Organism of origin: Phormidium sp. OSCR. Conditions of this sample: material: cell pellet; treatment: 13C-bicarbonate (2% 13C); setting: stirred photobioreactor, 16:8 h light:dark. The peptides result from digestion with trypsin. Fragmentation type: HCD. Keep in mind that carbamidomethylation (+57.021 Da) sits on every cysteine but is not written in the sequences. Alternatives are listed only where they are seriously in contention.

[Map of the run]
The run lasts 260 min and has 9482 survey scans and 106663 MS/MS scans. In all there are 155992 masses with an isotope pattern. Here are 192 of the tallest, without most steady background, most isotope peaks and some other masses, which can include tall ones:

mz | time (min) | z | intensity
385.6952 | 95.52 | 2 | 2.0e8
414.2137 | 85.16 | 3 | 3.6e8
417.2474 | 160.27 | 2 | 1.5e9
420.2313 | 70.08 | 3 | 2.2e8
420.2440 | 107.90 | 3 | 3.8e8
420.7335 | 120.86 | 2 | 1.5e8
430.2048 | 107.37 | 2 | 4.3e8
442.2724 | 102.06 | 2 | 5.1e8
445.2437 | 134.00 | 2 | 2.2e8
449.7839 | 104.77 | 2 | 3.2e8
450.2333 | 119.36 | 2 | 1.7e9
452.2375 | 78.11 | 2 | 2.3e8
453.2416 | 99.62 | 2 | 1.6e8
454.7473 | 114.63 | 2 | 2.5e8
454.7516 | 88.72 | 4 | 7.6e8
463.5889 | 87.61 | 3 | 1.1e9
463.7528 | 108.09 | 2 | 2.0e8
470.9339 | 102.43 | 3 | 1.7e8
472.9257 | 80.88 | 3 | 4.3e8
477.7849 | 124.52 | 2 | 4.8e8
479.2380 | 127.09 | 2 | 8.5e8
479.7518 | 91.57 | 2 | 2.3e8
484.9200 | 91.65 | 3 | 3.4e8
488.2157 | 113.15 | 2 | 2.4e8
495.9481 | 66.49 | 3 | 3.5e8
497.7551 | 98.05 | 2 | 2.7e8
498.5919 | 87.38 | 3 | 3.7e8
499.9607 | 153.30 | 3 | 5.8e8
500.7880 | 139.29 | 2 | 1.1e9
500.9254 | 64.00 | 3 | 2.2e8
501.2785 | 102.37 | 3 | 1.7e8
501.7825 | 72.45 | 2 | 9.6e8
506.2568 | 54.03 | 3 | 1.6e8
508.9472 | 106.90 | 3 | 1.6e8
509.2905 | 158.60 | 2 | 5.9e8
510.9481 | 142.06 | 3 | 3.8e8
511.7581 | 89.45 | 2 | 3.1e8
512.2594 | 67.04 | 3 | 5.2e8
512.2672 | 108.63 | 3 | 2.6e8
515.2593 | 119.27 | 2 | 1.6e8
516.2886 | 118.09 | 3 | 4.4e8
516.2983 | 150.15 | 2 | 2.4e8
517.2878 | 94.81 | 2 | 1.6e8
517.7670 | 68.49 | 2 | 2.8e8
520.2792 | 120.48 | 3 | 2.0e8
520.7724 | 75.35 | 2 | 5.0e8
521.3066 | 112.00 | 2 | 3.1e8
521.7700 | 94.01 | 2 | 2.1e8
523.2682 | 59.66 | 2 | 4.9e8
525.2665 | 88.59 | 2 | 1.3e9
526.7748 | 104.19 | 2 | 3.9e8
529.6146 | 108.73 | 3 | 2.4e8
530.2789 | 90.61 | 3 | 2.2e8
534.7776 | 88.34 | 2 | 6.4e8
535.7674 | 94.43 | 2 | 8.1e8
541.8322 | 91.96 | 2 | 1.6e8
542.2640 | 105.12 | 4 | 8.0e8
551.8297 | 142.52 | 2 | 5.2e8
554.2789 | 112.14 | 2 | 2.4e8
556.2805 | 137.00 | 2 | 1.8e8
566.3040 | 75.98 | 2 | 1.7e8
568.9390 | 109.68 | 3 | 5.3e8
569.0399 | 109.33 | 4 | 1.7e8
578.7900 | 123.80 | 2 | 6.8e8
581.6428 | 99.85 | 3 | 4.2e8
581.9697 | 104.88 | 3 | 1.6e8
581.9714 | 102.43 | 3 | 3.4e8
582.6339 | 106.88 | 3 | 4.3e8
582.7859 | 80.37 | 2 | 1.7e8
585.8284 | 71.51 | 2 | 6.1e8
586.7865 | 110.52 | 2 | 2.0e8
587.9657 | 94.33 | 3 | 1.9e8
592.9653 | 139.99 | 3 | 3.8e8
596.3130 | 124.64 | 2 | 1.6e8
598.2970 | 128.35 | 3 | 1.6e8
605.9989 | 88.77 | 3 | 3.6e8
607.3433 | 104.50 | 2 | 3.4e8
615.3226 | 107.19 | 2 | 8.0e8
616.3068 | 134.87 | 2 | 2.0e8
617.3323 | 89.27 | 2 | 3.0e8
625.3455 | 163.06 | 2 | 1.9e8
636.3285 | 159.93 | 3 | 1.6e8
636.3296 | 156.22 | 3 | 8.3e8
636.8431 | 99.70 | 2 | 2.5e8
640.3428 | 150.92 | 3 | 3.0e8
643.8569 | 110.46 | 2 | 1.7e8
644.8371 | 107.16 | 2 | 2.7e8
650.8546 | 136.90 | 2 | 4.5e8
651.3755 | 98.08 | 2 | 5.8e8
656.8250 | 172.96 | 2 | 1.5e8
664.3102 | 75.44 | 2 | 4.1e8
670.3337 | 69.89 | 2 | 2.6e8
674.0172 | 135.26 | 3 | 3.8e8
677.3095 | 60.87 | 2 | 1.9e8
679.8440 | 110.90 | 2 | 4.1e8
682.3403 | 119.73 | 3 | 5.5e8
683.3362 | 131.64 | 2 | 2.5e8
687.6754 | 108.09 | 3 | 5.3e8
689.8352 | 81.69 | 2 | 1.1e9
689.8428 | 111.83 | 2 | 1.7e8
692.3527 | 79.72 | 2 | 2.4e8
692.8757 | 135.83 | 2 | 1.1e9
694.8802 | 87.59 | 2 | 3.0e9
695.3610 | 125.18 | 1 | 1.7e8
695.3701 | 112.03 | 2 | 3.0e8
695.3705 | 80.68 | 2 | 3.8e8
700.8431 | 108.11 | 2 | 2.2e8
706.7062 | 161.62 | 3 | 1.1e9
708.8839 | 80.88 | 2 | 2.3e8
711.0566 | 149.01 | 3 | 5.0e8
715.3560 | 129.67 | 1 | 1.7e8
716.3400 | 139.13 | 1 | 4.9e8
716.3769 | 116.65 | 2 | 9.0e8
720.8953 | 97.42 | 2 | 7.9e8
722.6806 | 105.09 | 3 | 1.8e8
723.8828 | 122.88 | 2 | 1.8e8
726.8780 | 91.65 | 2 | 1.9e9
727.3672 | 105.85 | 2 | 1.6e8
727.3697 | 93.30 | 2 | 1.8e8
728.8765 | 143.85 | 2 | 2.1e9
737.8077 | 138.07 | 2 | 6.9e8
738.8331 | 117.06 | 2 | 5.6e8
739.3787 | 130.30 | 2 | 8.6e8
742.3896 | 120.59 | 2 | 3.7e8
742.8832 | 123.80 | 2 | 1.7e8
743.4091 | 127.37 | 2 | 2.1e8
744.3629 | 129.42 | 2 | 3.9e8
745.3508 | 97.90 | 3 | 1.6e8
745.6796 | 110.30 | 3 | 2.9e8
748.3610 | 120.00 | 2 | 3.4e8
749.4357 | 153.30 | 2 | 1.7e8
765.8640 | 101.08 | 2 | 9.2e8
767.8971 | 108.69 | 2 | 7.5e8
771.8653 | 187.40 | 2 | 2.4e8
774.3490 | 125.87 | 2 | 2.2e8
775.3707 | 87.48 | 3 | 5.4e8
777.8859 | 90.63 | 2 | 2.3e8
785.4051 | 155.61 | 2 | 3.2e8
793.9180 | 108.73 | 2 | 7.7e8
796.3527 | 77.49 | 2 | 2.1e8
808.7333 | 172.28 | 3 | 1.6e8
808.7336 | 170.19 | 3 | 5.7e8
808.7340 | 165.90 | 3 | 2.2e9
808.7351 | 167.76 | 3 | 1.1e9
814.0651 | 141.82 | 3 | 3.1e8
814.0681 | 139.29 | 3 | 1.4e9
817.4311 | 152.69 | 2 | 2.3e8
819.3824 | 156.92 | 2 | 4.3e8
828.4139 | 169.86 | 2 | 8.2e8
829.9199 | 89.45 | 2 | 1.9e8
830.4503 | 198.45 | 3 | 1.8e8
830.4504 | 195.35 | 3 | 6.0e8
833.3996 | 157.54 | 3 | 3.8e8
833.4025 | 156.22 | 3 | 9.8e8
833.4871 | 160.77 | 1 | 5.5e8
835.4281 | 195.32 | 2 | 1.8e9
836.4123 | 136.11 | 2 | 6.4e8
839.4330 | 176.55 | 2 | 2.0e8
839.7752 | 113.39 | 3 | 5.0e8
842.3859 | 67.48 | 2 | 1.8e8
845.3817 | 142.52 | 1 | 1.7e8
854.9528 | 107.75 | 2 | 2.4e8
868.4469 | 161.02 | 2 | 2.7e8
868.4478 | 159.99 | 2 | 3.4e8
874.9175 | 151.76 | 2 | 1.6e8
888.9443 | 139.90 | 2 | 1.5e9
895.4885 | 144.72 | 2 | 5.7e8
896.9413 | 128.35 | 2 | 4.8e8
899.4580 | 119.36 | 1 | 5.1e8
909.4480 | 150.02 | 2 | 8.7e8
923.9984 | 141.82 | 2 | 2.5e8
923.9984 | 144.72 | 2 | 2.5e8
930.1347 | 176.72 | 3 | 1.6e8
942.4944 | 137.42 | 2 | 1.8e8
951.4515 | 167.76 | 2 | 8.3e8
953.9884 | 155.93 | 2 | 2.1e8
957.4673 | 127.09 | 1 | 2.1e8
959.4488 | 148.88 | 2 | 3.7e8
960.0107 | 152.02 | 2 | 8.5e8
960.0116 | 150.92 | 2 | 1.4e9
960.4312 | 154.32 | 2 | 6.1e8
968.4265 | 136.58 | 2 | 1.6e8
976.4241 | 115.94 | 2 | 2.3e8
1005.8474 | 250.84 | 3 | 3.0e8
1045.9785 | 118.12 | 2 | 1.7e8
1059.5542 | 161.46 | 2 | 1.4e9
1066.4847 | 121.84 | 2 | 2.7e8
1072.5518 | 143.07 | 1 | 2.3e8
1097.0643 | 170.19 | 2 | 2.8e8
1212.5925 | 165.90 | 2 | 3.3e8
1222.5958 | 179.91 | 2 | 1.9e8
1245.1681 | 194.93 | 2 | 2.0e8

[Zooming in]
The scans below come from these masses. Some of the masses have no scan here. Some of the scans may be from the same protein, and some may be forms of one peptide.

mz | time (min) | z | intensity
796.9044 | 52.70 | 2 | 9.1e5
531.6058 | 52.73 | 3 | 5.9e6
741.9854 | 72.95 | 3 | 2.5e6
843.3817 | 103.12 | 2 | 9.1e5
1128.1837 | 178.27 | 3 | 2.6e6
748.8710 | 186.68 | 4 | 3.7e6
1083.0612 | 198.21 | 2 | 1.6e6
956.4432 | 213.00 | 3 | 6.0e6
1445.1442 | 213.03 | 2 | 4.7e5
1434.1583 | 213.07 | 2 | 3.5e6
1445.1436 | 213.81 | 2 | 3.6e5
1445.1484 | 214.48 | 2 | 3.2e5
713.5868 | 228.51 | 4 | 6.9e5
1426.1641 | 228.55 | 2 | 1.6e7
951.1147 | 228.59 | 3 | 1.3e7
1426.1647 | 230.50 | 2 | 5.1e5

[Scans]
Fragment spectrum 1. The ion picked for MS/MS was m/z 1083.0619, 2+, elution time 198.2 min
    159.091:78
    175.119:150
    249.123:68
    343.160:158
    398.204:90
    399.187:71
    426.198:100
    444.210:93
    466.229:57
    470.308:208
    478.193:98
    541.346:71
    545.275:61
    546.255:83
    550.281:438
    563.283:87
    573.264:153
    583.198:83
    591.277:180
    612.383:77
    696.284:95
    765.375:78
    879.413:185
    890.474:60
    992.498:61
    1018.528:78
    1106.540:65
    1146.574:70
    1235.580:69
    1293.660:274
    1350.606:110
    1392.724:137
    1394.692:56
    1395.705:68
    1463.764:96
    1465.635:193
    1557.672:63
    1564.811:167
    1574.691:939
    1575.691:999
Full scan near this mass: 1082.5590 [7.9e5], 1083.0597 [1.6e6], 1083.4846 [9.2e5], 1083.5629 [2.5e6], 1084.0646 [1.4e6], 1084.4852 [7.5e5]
Explained peaks:
175.119 → y1
470.308 → y4
478.193 → int. QYDA
541.346 → y5
612.383 → y6
890.474 → y8
1018.528 → y9
1293.660 → y11
1392.724 → y12
1463.764 → y13
1564.811 → y14
Best hit: VSIDSVTAVFQQYDAAPVVR [high, 99%]

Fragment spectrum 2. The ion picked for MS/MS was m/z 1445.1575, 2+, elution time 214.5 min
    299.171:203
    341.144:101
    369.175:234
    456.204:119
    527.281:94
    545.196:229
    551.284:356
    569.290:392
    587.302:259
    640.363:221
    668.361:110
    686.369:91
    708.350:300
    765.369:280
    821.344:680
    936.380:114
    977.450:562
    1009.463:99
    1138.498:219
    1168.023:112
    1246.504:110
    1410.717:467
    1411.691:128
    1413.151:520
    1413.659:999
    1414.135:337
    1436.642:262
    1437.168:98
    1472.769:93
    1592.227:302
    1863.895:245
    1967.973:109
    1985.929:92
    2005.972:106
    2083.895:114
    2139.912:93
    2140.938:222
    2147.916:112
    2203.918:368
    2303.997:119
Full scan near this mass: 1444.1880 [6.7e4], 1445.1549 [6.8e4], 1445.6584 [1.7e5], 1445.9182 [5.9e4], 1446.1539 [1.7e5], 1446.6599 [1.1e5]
Explained peaks: no ion series assigned
Best hit: none found

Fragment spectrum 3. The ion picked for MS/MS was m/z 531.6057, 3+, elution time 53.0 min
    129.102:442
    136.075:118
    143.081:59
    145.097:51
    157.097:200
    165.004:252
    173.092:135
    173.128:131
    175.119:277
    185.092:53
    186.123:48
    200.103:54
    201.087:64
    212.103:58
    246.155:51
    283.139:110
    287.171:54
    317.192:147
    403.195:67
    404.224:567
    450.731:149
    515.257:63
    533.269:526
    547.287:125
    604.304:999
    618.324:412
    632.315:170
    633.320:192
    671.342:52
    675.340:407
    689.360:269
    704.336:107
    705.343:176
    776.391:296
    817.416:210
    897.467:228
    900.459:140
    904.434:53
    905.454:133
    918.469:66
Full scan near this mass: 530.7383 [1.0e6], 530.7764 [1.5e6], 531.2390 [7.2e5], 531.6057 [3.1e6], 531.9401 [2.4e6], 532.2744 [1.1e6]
Explained peaks:
136.075 → immonium Y
143.081 → int. AA
145.097 → int. TA-CO
173.092 → int. TA
175.119 → y1
186.123 → b2
200.103 → int. AQ
201.087 → int. AE
246.155 → y2
287.171 → b3
317.192 → y3
403.195 → int. PYAA
404.224 → y4
450.731 → b9-H2O²⁺
515.257 → y5-H2O
533.269 → y5
547.287 → b5
604.304 → y6
618.324 → b6
675.340 → y7
689.360 → b7
776.391 → y8
817.416 → b8
900.459 → b9-H2O
918.469 → b9
Best hit: KGTPYAAQTAAESAAR [high, 99%]

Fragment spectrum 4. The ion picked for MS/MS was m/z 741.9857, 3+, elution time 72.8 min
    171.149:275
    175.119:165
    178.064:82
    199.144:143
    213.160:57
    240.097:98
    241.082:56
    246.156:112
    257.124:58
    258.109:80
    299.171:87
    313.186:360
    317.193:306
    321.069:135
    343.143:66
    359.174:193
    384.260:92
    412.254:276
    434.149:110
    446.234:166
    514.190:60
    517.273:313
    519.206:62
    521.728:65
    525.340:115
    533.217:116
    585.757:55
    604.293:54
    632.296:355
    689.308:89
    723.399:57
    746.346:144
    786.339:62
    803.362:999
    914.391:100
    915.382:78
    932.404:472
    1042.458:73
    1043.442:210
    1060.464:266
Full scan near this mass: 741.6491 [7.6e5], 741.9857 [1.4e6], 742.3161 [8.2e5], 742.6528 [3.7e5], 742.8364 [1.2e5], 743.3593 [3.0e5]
Explained peaks:
171.149 → a2
175.119 → y1
199.144 → b2
240.097 → int. QE-H2O
246.156 → y2
257.124 → int. QQ
258.109 → int. QE
317.193 → y3
321.069 → int. CC
359.174 → b3
434.149 → int. CCL
446.234 → y4
517.273 → y5
519.206 → b4
521.728 → y10-H2O²⁺
533.217 → int. VCCL
585.757 → y11-H2O²⁺
604.293 → a5
632.296 → b5
689.308 → b6
746.346 → y7
786.339 → y8-NH3
803.362 → y8
914.391 → y9-H2O
915.382 → y9-NH3
932.404 → y9
1042.458 → y10-H2O
1043.442 → y10-NH3
1060.464 → y10
Best hit: VVCCLGSDGSQQEGNDAEAAR picked at isotope +1 [high, 99%]

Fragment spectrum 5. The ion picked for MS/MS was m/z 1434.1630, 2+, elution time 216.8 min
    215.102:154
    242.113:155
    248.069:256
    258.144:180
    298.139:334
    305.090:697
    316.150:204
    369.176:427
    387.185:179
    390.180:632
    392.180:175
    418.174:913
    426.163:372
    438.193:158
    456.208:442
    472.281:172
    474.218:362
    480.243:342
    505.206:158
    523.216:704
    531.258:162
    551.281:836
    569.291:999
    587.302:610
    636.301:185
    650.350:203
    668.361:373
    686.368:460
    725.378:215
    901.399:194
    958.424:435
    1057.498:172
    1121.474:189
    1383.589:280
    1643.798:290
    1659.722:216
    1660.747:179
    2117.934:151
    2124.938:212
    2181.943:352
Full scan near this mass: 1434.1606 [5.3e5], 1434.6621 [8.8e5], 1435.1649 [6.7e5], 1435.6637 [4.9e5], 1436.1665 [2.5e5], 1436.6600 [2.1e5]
Explained peaks:
215.102 → b2
248.069 → int. CS
258.144 → y3-H2O
298.139 → b3-H2O
305.090 → int. CSG
316.150 → b3
369.176 → b4-H2O
387.185 → b4
392.180 → int. DYI
418.174 → int. ICSG
426.163 → int. YFD
456.208 → b5-H2O
474.218 → b5
505.206 → y5-H2O
523.216 → y5
569.291 → b6-H2O
587.302 → b6
636.301 → y6
668.361 → b7-H2O
686.368 → b7
725.378 → b8-H2O
1643.798 → b17
2117.934 → y20-CH4SO
2124.938 → y19
2181.943 → y20
Best hit: DVTASLVGPDAGKEM[+15.9949]GVYFDYICSGLS [fairly high, 90%]

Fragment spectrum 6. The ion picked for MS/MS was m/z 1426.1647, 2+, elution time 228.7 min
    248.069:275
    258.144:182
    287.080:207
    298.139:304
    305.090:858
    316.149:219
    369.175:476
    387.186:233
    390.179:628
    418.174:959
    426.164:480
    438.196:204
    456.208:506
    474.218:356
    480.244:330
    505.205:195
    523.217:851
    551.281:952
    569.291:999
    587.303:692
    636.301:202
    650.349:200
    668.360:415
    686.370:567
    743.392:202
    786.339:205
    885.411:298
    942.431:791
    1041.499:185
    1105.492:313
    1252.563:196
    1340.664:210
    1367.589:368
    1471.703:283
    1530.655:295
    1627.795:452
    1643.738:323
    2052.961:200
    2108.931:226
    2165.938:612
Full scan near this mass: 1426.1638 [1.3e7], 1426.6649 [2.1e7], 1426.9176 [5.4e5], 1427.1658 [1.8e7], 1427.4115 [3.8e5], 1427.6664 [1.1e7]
Relative to scan 5, this peptide measures about 16.00 Da lighter. Recurring here: scan 5's b3, b4, b5, b6, b7, y5 and y6. Moved by the same mass: that scan's b17 to 1627.795, y19 to 2108.931, y20 to 2165.938.
Explained peaks:
248.069 → int. CS
258.144 → y3-H2O
287.080 → int. CSG-H2O
298.139 → b3-H2O
305.090 → int. CSG
316.149 → b3
369.175 → b4-H2O
387.186 → b4
418.174 → int. ICSG
426.164 → int. YFD
456.208 → b5-H2O
474.218 → b5
505.205 → y5-H2O
523.217 → y5
569.291 → b6-H2O
587.303 → b6
636.301 → y6
668.360 → b7-H2O
686.370 → b7
743.392 → b8
1340.664 → b14
1471.703 → b15
1627.795 → b17
2052.961 → b20
2108.931 → y19
2165.938 → y20
Best hit: DVTASLVGPDAGKEMGVYFDYICSGLS [fairly high, 90%]

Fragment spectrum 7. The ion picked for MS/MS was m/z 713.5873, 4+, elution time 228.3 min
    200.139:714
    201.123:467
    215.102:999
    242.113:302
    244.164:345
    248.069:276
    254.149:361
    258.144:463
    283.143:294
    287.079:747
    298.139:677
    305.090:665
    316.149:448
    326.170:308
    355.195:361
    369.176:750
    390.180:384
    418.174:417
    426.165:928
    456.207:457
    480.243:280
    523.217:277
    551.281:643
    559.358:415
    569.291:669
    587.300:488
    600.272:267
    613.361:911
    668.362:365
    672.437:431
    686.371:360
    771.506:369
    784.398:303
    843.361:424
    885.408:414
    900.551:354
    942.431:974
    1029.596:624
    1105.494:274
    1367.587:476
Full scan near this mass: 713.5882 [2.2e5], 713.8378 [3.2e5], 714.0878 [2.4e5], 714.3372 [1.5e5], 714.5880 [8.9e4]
Same neutral mass as scan 6, at another charge and at about the same time. Recurring here: scan 6's b3, b6, b7 and y5.
Explained peaks:
201.123 → y2-H2O
215.102 → b2
254.149 → int. VGP
258.144 → y3-H2O
287.079 → int. CSG-H2O
298.139 → b3-H2O
305.090 → int. CSG
316.149 → b3
369.176 → b4-H2O
418.174 → int. ICSG
426.165 → int. YFD
456.207 → b5-H2O
523.217 → y5
569.291 → b6-H2O
587.300 → b6
668.362 → b7-H2O
686.371 → b7
Best hit: DVTASLVGPDAGKEMGVYFDYICSGLS [low, 60%]; alternatively anything else [low, 40%]

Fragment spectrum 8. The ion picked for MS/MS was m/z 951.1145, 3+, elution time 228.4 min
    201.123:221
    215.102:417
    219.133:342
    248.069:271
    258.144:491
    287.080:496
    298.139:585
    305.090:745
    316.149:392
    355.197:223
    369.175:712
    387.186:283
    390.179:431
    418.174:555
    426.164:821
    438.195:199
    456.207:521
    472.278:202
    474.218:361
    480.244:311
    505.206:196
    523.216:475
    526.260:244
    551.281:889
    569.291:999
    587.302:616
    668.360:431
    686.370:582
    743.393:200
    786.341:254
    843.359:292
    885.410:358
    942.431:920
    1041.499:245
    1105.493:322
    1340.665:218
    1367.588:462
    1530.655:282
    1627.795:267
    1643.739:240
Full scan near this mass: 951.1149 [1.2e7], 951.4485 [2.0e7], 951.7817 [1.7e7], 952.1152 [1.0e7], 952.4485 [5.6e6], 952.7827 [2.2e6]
The same neutral mass as scan 6, in a different charge state and at about the same time. Shared peaks include that scan's b4, b5, b6, b7, b8, b14, b17 and y5.
Explained peaks:
201.123 → y2-H2O
215.102 → b2
219.133 → y2
248.069 → int. CS
258.144 → y3-H2O
287.080 → int. CSG-H2O
298.139 → b3-H2O
305.090 → int. CSG
316.149 → b3
369.175 → b4-H2O
387.186 → b4
418.174 → int. ICSG
426.164 → int. YFD
456.207 → b5-H2O
474.218 → b5
505.206 → y5-H2O
523.216 → y5
569.291 → b6-H2O
587.302 → b6
668.360 → b7-H2O
686.370 → b7
743.393 → b8
1340.665 → b14
1627.795 → b17
Best hit: DVTASLVGPDAGKEMGVYFDYICSGLS [fairly high, 90%]

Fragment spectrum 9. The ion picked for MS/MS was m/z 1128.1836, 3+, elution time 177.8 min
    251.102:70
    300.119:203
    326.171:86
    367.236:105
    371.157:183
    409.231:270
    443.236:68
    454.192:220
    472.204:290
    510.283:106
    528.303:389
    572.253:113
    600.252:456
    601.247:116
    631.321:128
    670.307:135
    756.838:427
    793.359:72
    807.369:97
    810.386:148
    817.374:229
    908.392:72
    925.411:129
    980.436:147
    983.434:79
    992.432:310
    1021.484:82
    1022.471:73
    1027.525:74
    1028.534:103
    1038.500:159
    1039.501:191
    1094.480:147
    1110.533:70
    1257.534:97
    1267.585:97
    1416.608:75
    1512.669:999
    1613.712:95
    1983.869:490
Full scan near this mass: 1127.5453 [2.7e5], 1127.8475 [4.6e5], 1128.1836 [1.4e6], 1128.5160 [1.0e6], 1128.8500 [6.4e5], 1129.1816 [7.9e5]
Explained peaks: no ion series assigned
Best hit: none found

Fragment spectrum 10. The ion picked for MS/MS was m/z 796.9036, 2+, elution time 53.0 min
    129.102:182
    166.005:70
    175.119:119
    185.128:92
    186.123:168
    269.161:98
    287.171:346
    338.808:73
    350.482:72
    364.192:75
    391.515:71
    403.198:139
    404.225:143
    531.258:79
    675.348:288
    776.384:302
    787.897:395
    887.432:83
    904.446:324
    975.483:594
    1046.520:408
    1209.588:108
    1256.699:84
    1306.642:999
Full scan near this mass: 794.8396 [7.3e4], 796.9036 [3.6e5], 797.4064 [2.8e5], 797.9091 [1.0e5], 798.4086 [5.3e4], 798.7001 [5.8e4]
Same neutral mass as scan 3, in a different charge state and at about the same time. The peaks in common include scan 3's b2, b3, y1, y4, y7 and y8.
Explained peaks:
175.119 → y1
186.123 → b2
269.161 → b3-H2O
287.171 → b3
403.198 → int. PYAA
404.225 → y4
531.258 → int. PYAAQ
675.348 → y7
776.384 → y8
787.897 → precursor-H2O²⁺
904.446 → y9
975.483 → y10
1046.520 → y11
1209.588 → y12
1306.642 → y13
Best hit: KGTPYAAQTAAESAAR [high, 99%]

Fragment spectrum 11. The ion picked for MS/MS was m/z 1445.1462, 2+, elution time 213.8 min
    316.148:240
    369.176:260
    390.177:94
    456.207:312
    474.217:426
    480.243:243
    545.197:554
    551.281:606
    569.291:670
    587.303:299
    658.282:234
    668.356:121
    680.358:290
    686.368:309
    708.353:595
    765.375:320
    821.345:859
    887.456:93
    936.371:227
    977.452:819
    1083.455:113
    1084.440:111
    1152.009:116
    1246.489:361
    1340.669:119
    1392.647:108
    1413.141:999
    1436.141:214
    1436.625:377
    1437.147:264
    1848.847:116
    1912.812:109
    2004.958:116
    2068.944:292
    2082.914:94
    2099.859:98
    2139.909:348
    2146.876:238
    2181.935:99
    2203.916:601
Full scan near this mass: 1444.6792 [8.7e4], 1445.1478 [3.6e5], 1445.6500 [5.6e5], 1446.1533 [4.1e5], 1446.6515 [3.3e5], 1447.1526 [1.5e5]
Explained peaks: no ion series assigned
Best hit: no confident match

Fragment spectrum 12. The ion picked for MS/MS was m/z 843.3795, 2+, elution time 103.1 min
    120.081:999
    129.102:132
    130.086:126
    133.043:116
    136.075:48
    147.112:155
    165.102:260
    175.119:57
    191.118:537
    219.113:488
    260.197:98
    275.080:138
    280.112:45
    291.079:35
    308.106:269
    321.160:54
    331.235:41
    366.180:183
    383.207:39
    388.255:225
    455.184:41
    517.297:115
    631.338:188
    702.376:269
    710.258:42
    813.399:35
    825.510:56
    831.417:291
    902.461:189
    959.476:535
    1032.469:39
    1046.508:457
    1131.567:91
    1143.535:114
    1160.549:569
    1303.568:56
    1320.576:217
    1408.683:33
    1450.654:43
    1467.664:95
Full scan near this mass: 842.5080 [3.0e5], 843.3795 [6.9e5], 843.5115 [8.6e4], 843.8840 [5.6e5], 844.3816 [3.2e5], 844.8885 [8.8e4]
Explained peaks:
120.081 → immonium F
129.102 → y1-H2O
130.086 → y1-NH3
133.043 → immonium C(cam)
147.112 → y1
191.118 → a2
219.113 → b2
260.197 → y2
275.080 → int. CN
280.112 → int. FC-CO
308.106 → int. FC
331.235 → y3
366.180 → b3
388.255 → y4
517.297 → y5
631.338 → y6
702.376 → y7
710.258 → b6-NH3
813.399 → y8-H2O
831.417 → y8
902.461 → y9
959.476 → y10
1046.508 → y11
1143.535 → y12-NH3
1160.549 → y12
1303.568 → y13-NH3
1320.576 → y13
1467.664 → y14
Best hit: AFFCNSGAEANEGAIK [high, 99%]

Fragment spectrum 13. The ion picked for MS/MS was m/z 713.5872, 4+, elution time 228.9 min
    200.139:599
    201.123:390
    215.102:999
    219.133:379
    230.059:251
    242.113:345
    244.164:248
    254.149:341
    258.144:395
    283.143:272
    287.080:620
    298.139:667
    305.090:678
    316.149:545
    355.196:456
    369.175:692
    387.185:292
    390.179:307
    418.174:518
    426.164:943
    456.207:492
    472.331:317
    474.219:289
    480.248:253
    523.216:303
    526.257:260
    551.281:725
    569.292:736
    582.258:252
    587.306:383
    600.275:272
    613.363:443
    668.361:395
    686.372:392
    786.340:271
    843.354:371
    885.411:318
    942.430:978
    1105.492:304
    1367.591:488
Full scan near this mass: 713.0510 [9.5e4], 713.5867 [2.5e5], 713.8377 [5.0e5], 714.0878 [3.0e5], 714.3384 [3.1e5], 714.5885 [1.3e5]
Same neutral mass as scan 8, in a different charge state and at about the same time. The peaks in common include that scan's b2, b3, b4, b5, b6, b7, y2 and y5.
Explained peaks:
201.123 → y2-H2O
215.102 → b2
219.133 → y2
254.149 → int. VGP
258.144 → y3-H2O
287.080 → int. CSG-H2O
298.139 → b3-H2O
305.090 → int. CSG
316.149 → b3
369.175 → b4-H2O
387.185 → b4
418.174 → int. ICSG
426.164 → int. YFD
456.207 → b5-H2O
474.219 → b5
523.216 → y5
569.292 → b6-H2O
587.306 → b6
668.361 → b7-H2O
686.372 → b7
Best hit: DVTASLVGPDAGKEMGVYFDYICSGLS [fairly high, 90%]

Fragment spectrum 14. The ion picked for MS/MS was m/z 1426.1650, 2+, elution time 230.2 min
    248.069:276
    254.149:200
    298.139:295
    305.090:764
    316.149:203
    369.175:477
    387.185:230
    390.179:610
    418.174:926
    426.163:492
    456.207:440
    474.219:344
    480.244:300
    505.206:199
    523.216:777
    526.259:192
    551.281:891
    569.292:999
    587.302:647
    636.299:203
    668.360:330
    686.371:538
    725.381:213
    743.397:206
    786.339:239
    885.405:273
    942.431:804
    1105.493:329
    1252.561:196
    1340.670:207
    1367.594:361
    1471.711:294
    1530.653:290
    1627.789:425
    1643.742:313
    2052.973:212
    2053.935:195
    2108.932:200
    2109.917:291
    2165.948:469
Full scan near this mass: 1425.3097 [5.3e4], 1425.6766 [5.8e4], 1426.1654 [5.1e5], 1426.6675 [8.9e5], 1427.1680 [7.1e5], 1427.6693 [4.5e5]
The same precursor as scan 6, but 2 min later. The peaks in common include scan 6's b14, b15, b17, b20, y5, y6, y19 and y20.
Explained peaks:
248.069 → int. CS
254.149 → int. VGP
298.139 → b3-H2O
305.090 → int. CSG
316.149 → b3
369.175 → b4-H2O
387.185 → b4
418.174 → int. ICSG
426.163 → int. YFD
456.207 → b5-H2O
474.219 → b5
505.206 → y5-H2O
523.216 → y5
569.292 → b6-H2O
587.302 → b6
636.299 → y6
668.360 → b7-H2O
686.371 → b7
725.381 → b8-H2O
743.397 → b8
1340.670 → b14
1471.711 → b15
1627.789 → b17
2052.973 → b20
2108.932 → y19
2165.948 → y20
Best hit: DVTASLVGPDAGKEMGVYFDYICSGLS [fairly high, 90%]

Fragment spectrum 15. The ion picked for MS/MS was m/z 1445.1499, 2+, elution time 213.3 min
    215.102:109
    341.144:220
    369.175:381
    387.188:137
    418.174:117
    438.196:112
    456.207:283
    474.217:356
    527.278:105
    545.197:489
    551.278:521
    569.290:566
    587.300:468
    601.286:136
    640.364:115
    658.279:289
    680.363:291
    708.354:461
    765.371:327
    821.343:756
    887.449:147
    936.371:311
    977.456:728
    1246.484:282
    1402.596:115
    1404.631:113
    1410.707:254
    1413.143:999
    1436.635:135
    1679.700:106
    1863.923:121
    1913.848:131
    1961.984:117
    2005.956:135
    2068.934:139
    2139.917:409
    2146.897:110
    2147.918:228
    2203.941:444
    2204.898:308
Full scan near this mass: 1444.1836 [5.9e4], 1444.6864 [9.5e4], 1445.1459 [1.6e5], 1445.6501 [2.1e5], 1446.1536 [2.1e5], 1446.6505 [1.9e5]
Explained peaks: no ion series assigned
Best hit: no reliable match

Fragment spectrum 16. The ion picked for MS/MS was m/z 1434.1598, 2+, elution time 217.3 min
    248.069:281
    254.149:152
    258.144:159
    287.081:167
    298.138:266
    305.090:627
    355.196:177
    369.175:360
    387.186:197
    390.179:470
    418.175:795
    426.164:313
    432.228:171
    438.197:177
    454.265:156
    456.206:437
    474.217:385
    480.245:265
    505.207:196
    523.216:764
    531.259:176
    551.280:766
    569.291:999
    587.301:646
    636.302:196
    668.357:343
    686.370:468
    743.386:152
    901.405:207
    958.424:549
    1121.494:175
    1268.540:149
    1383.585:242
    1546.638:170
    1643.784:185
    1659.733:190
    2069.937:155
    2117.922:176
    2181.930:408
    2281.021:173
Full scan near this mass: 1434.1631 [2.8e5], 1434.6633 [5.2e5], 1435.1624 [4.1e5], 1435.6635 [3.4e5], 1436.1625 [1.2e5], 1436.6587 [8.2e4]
Same precursor as scan 5. Shared peaks include that scan's b4, b5, b6, b7, b17, y5, y6 and y20.
Explained peaks:
248.069 → int. CS
254.149 → int. VGP
258.144 → y3-H2O
287.081 → int. CSG-H2O
298.138 → b3-H2O
305.090 → int. CSG
369.175 → b4-H2O
387.186 → b4
418.175 → int. ICSG
426.164 → int. YFD
456.206 → b5-H2O
474.217 → b5
505.207 → y5-H2O
523.216 → y5
569.291 → b6-H2O
587.301 → b6
636.302 → y6
668.357 → b7-H2O
686.370 → b7
743.386 → b8
1643.784 → b17
2181.930 → y20
2281.021 → y21
Best hit: DVTASLVGPDAGKEM[+15.9949]GVYFDYICSGLS [fairly high, 90%]

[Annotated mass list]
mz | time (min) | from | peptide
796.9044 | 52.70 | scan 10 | KGTPYAAQTAAESAAR
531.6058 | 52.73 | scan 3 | KGTPYAAQTAAESAAR
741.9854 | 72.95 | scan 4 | VVCCLGSDGSQQEGNDAEAAR picked at isotope +1
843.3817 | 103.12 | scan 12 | AFFCNSGAEANEGAIK
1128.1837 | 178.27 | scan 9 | unknown
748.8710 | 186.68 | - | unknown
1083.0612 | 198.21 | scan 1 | VSIDSVTAVFQQYDAAPVVR
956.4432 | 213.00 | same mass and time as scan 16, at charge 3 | DVTASLVGPDAGKEM[+15.9949]GVYFDYICSGLS
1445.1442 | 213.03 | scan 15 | unknown
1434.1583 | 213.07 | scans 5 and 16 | DVTASLVGPDAGKEM[+15.9949]GVYFDYICSGLS
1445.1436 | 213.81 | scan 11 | unknown
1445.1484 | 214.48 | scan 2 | unknown
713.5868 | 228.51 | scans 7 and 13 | DVTASLVGPDAGKEMGVYFDYICSGLS
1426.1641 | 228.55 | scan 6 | DVTASLVGPDAGKEMGVYFDYICSGLS
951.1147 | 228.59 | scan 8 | DVTASLVGPDAGKEMGVYFDYICSGLS
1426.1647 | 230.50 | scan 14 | DVTASLVGPDAGKEMGVYFDYICSGLS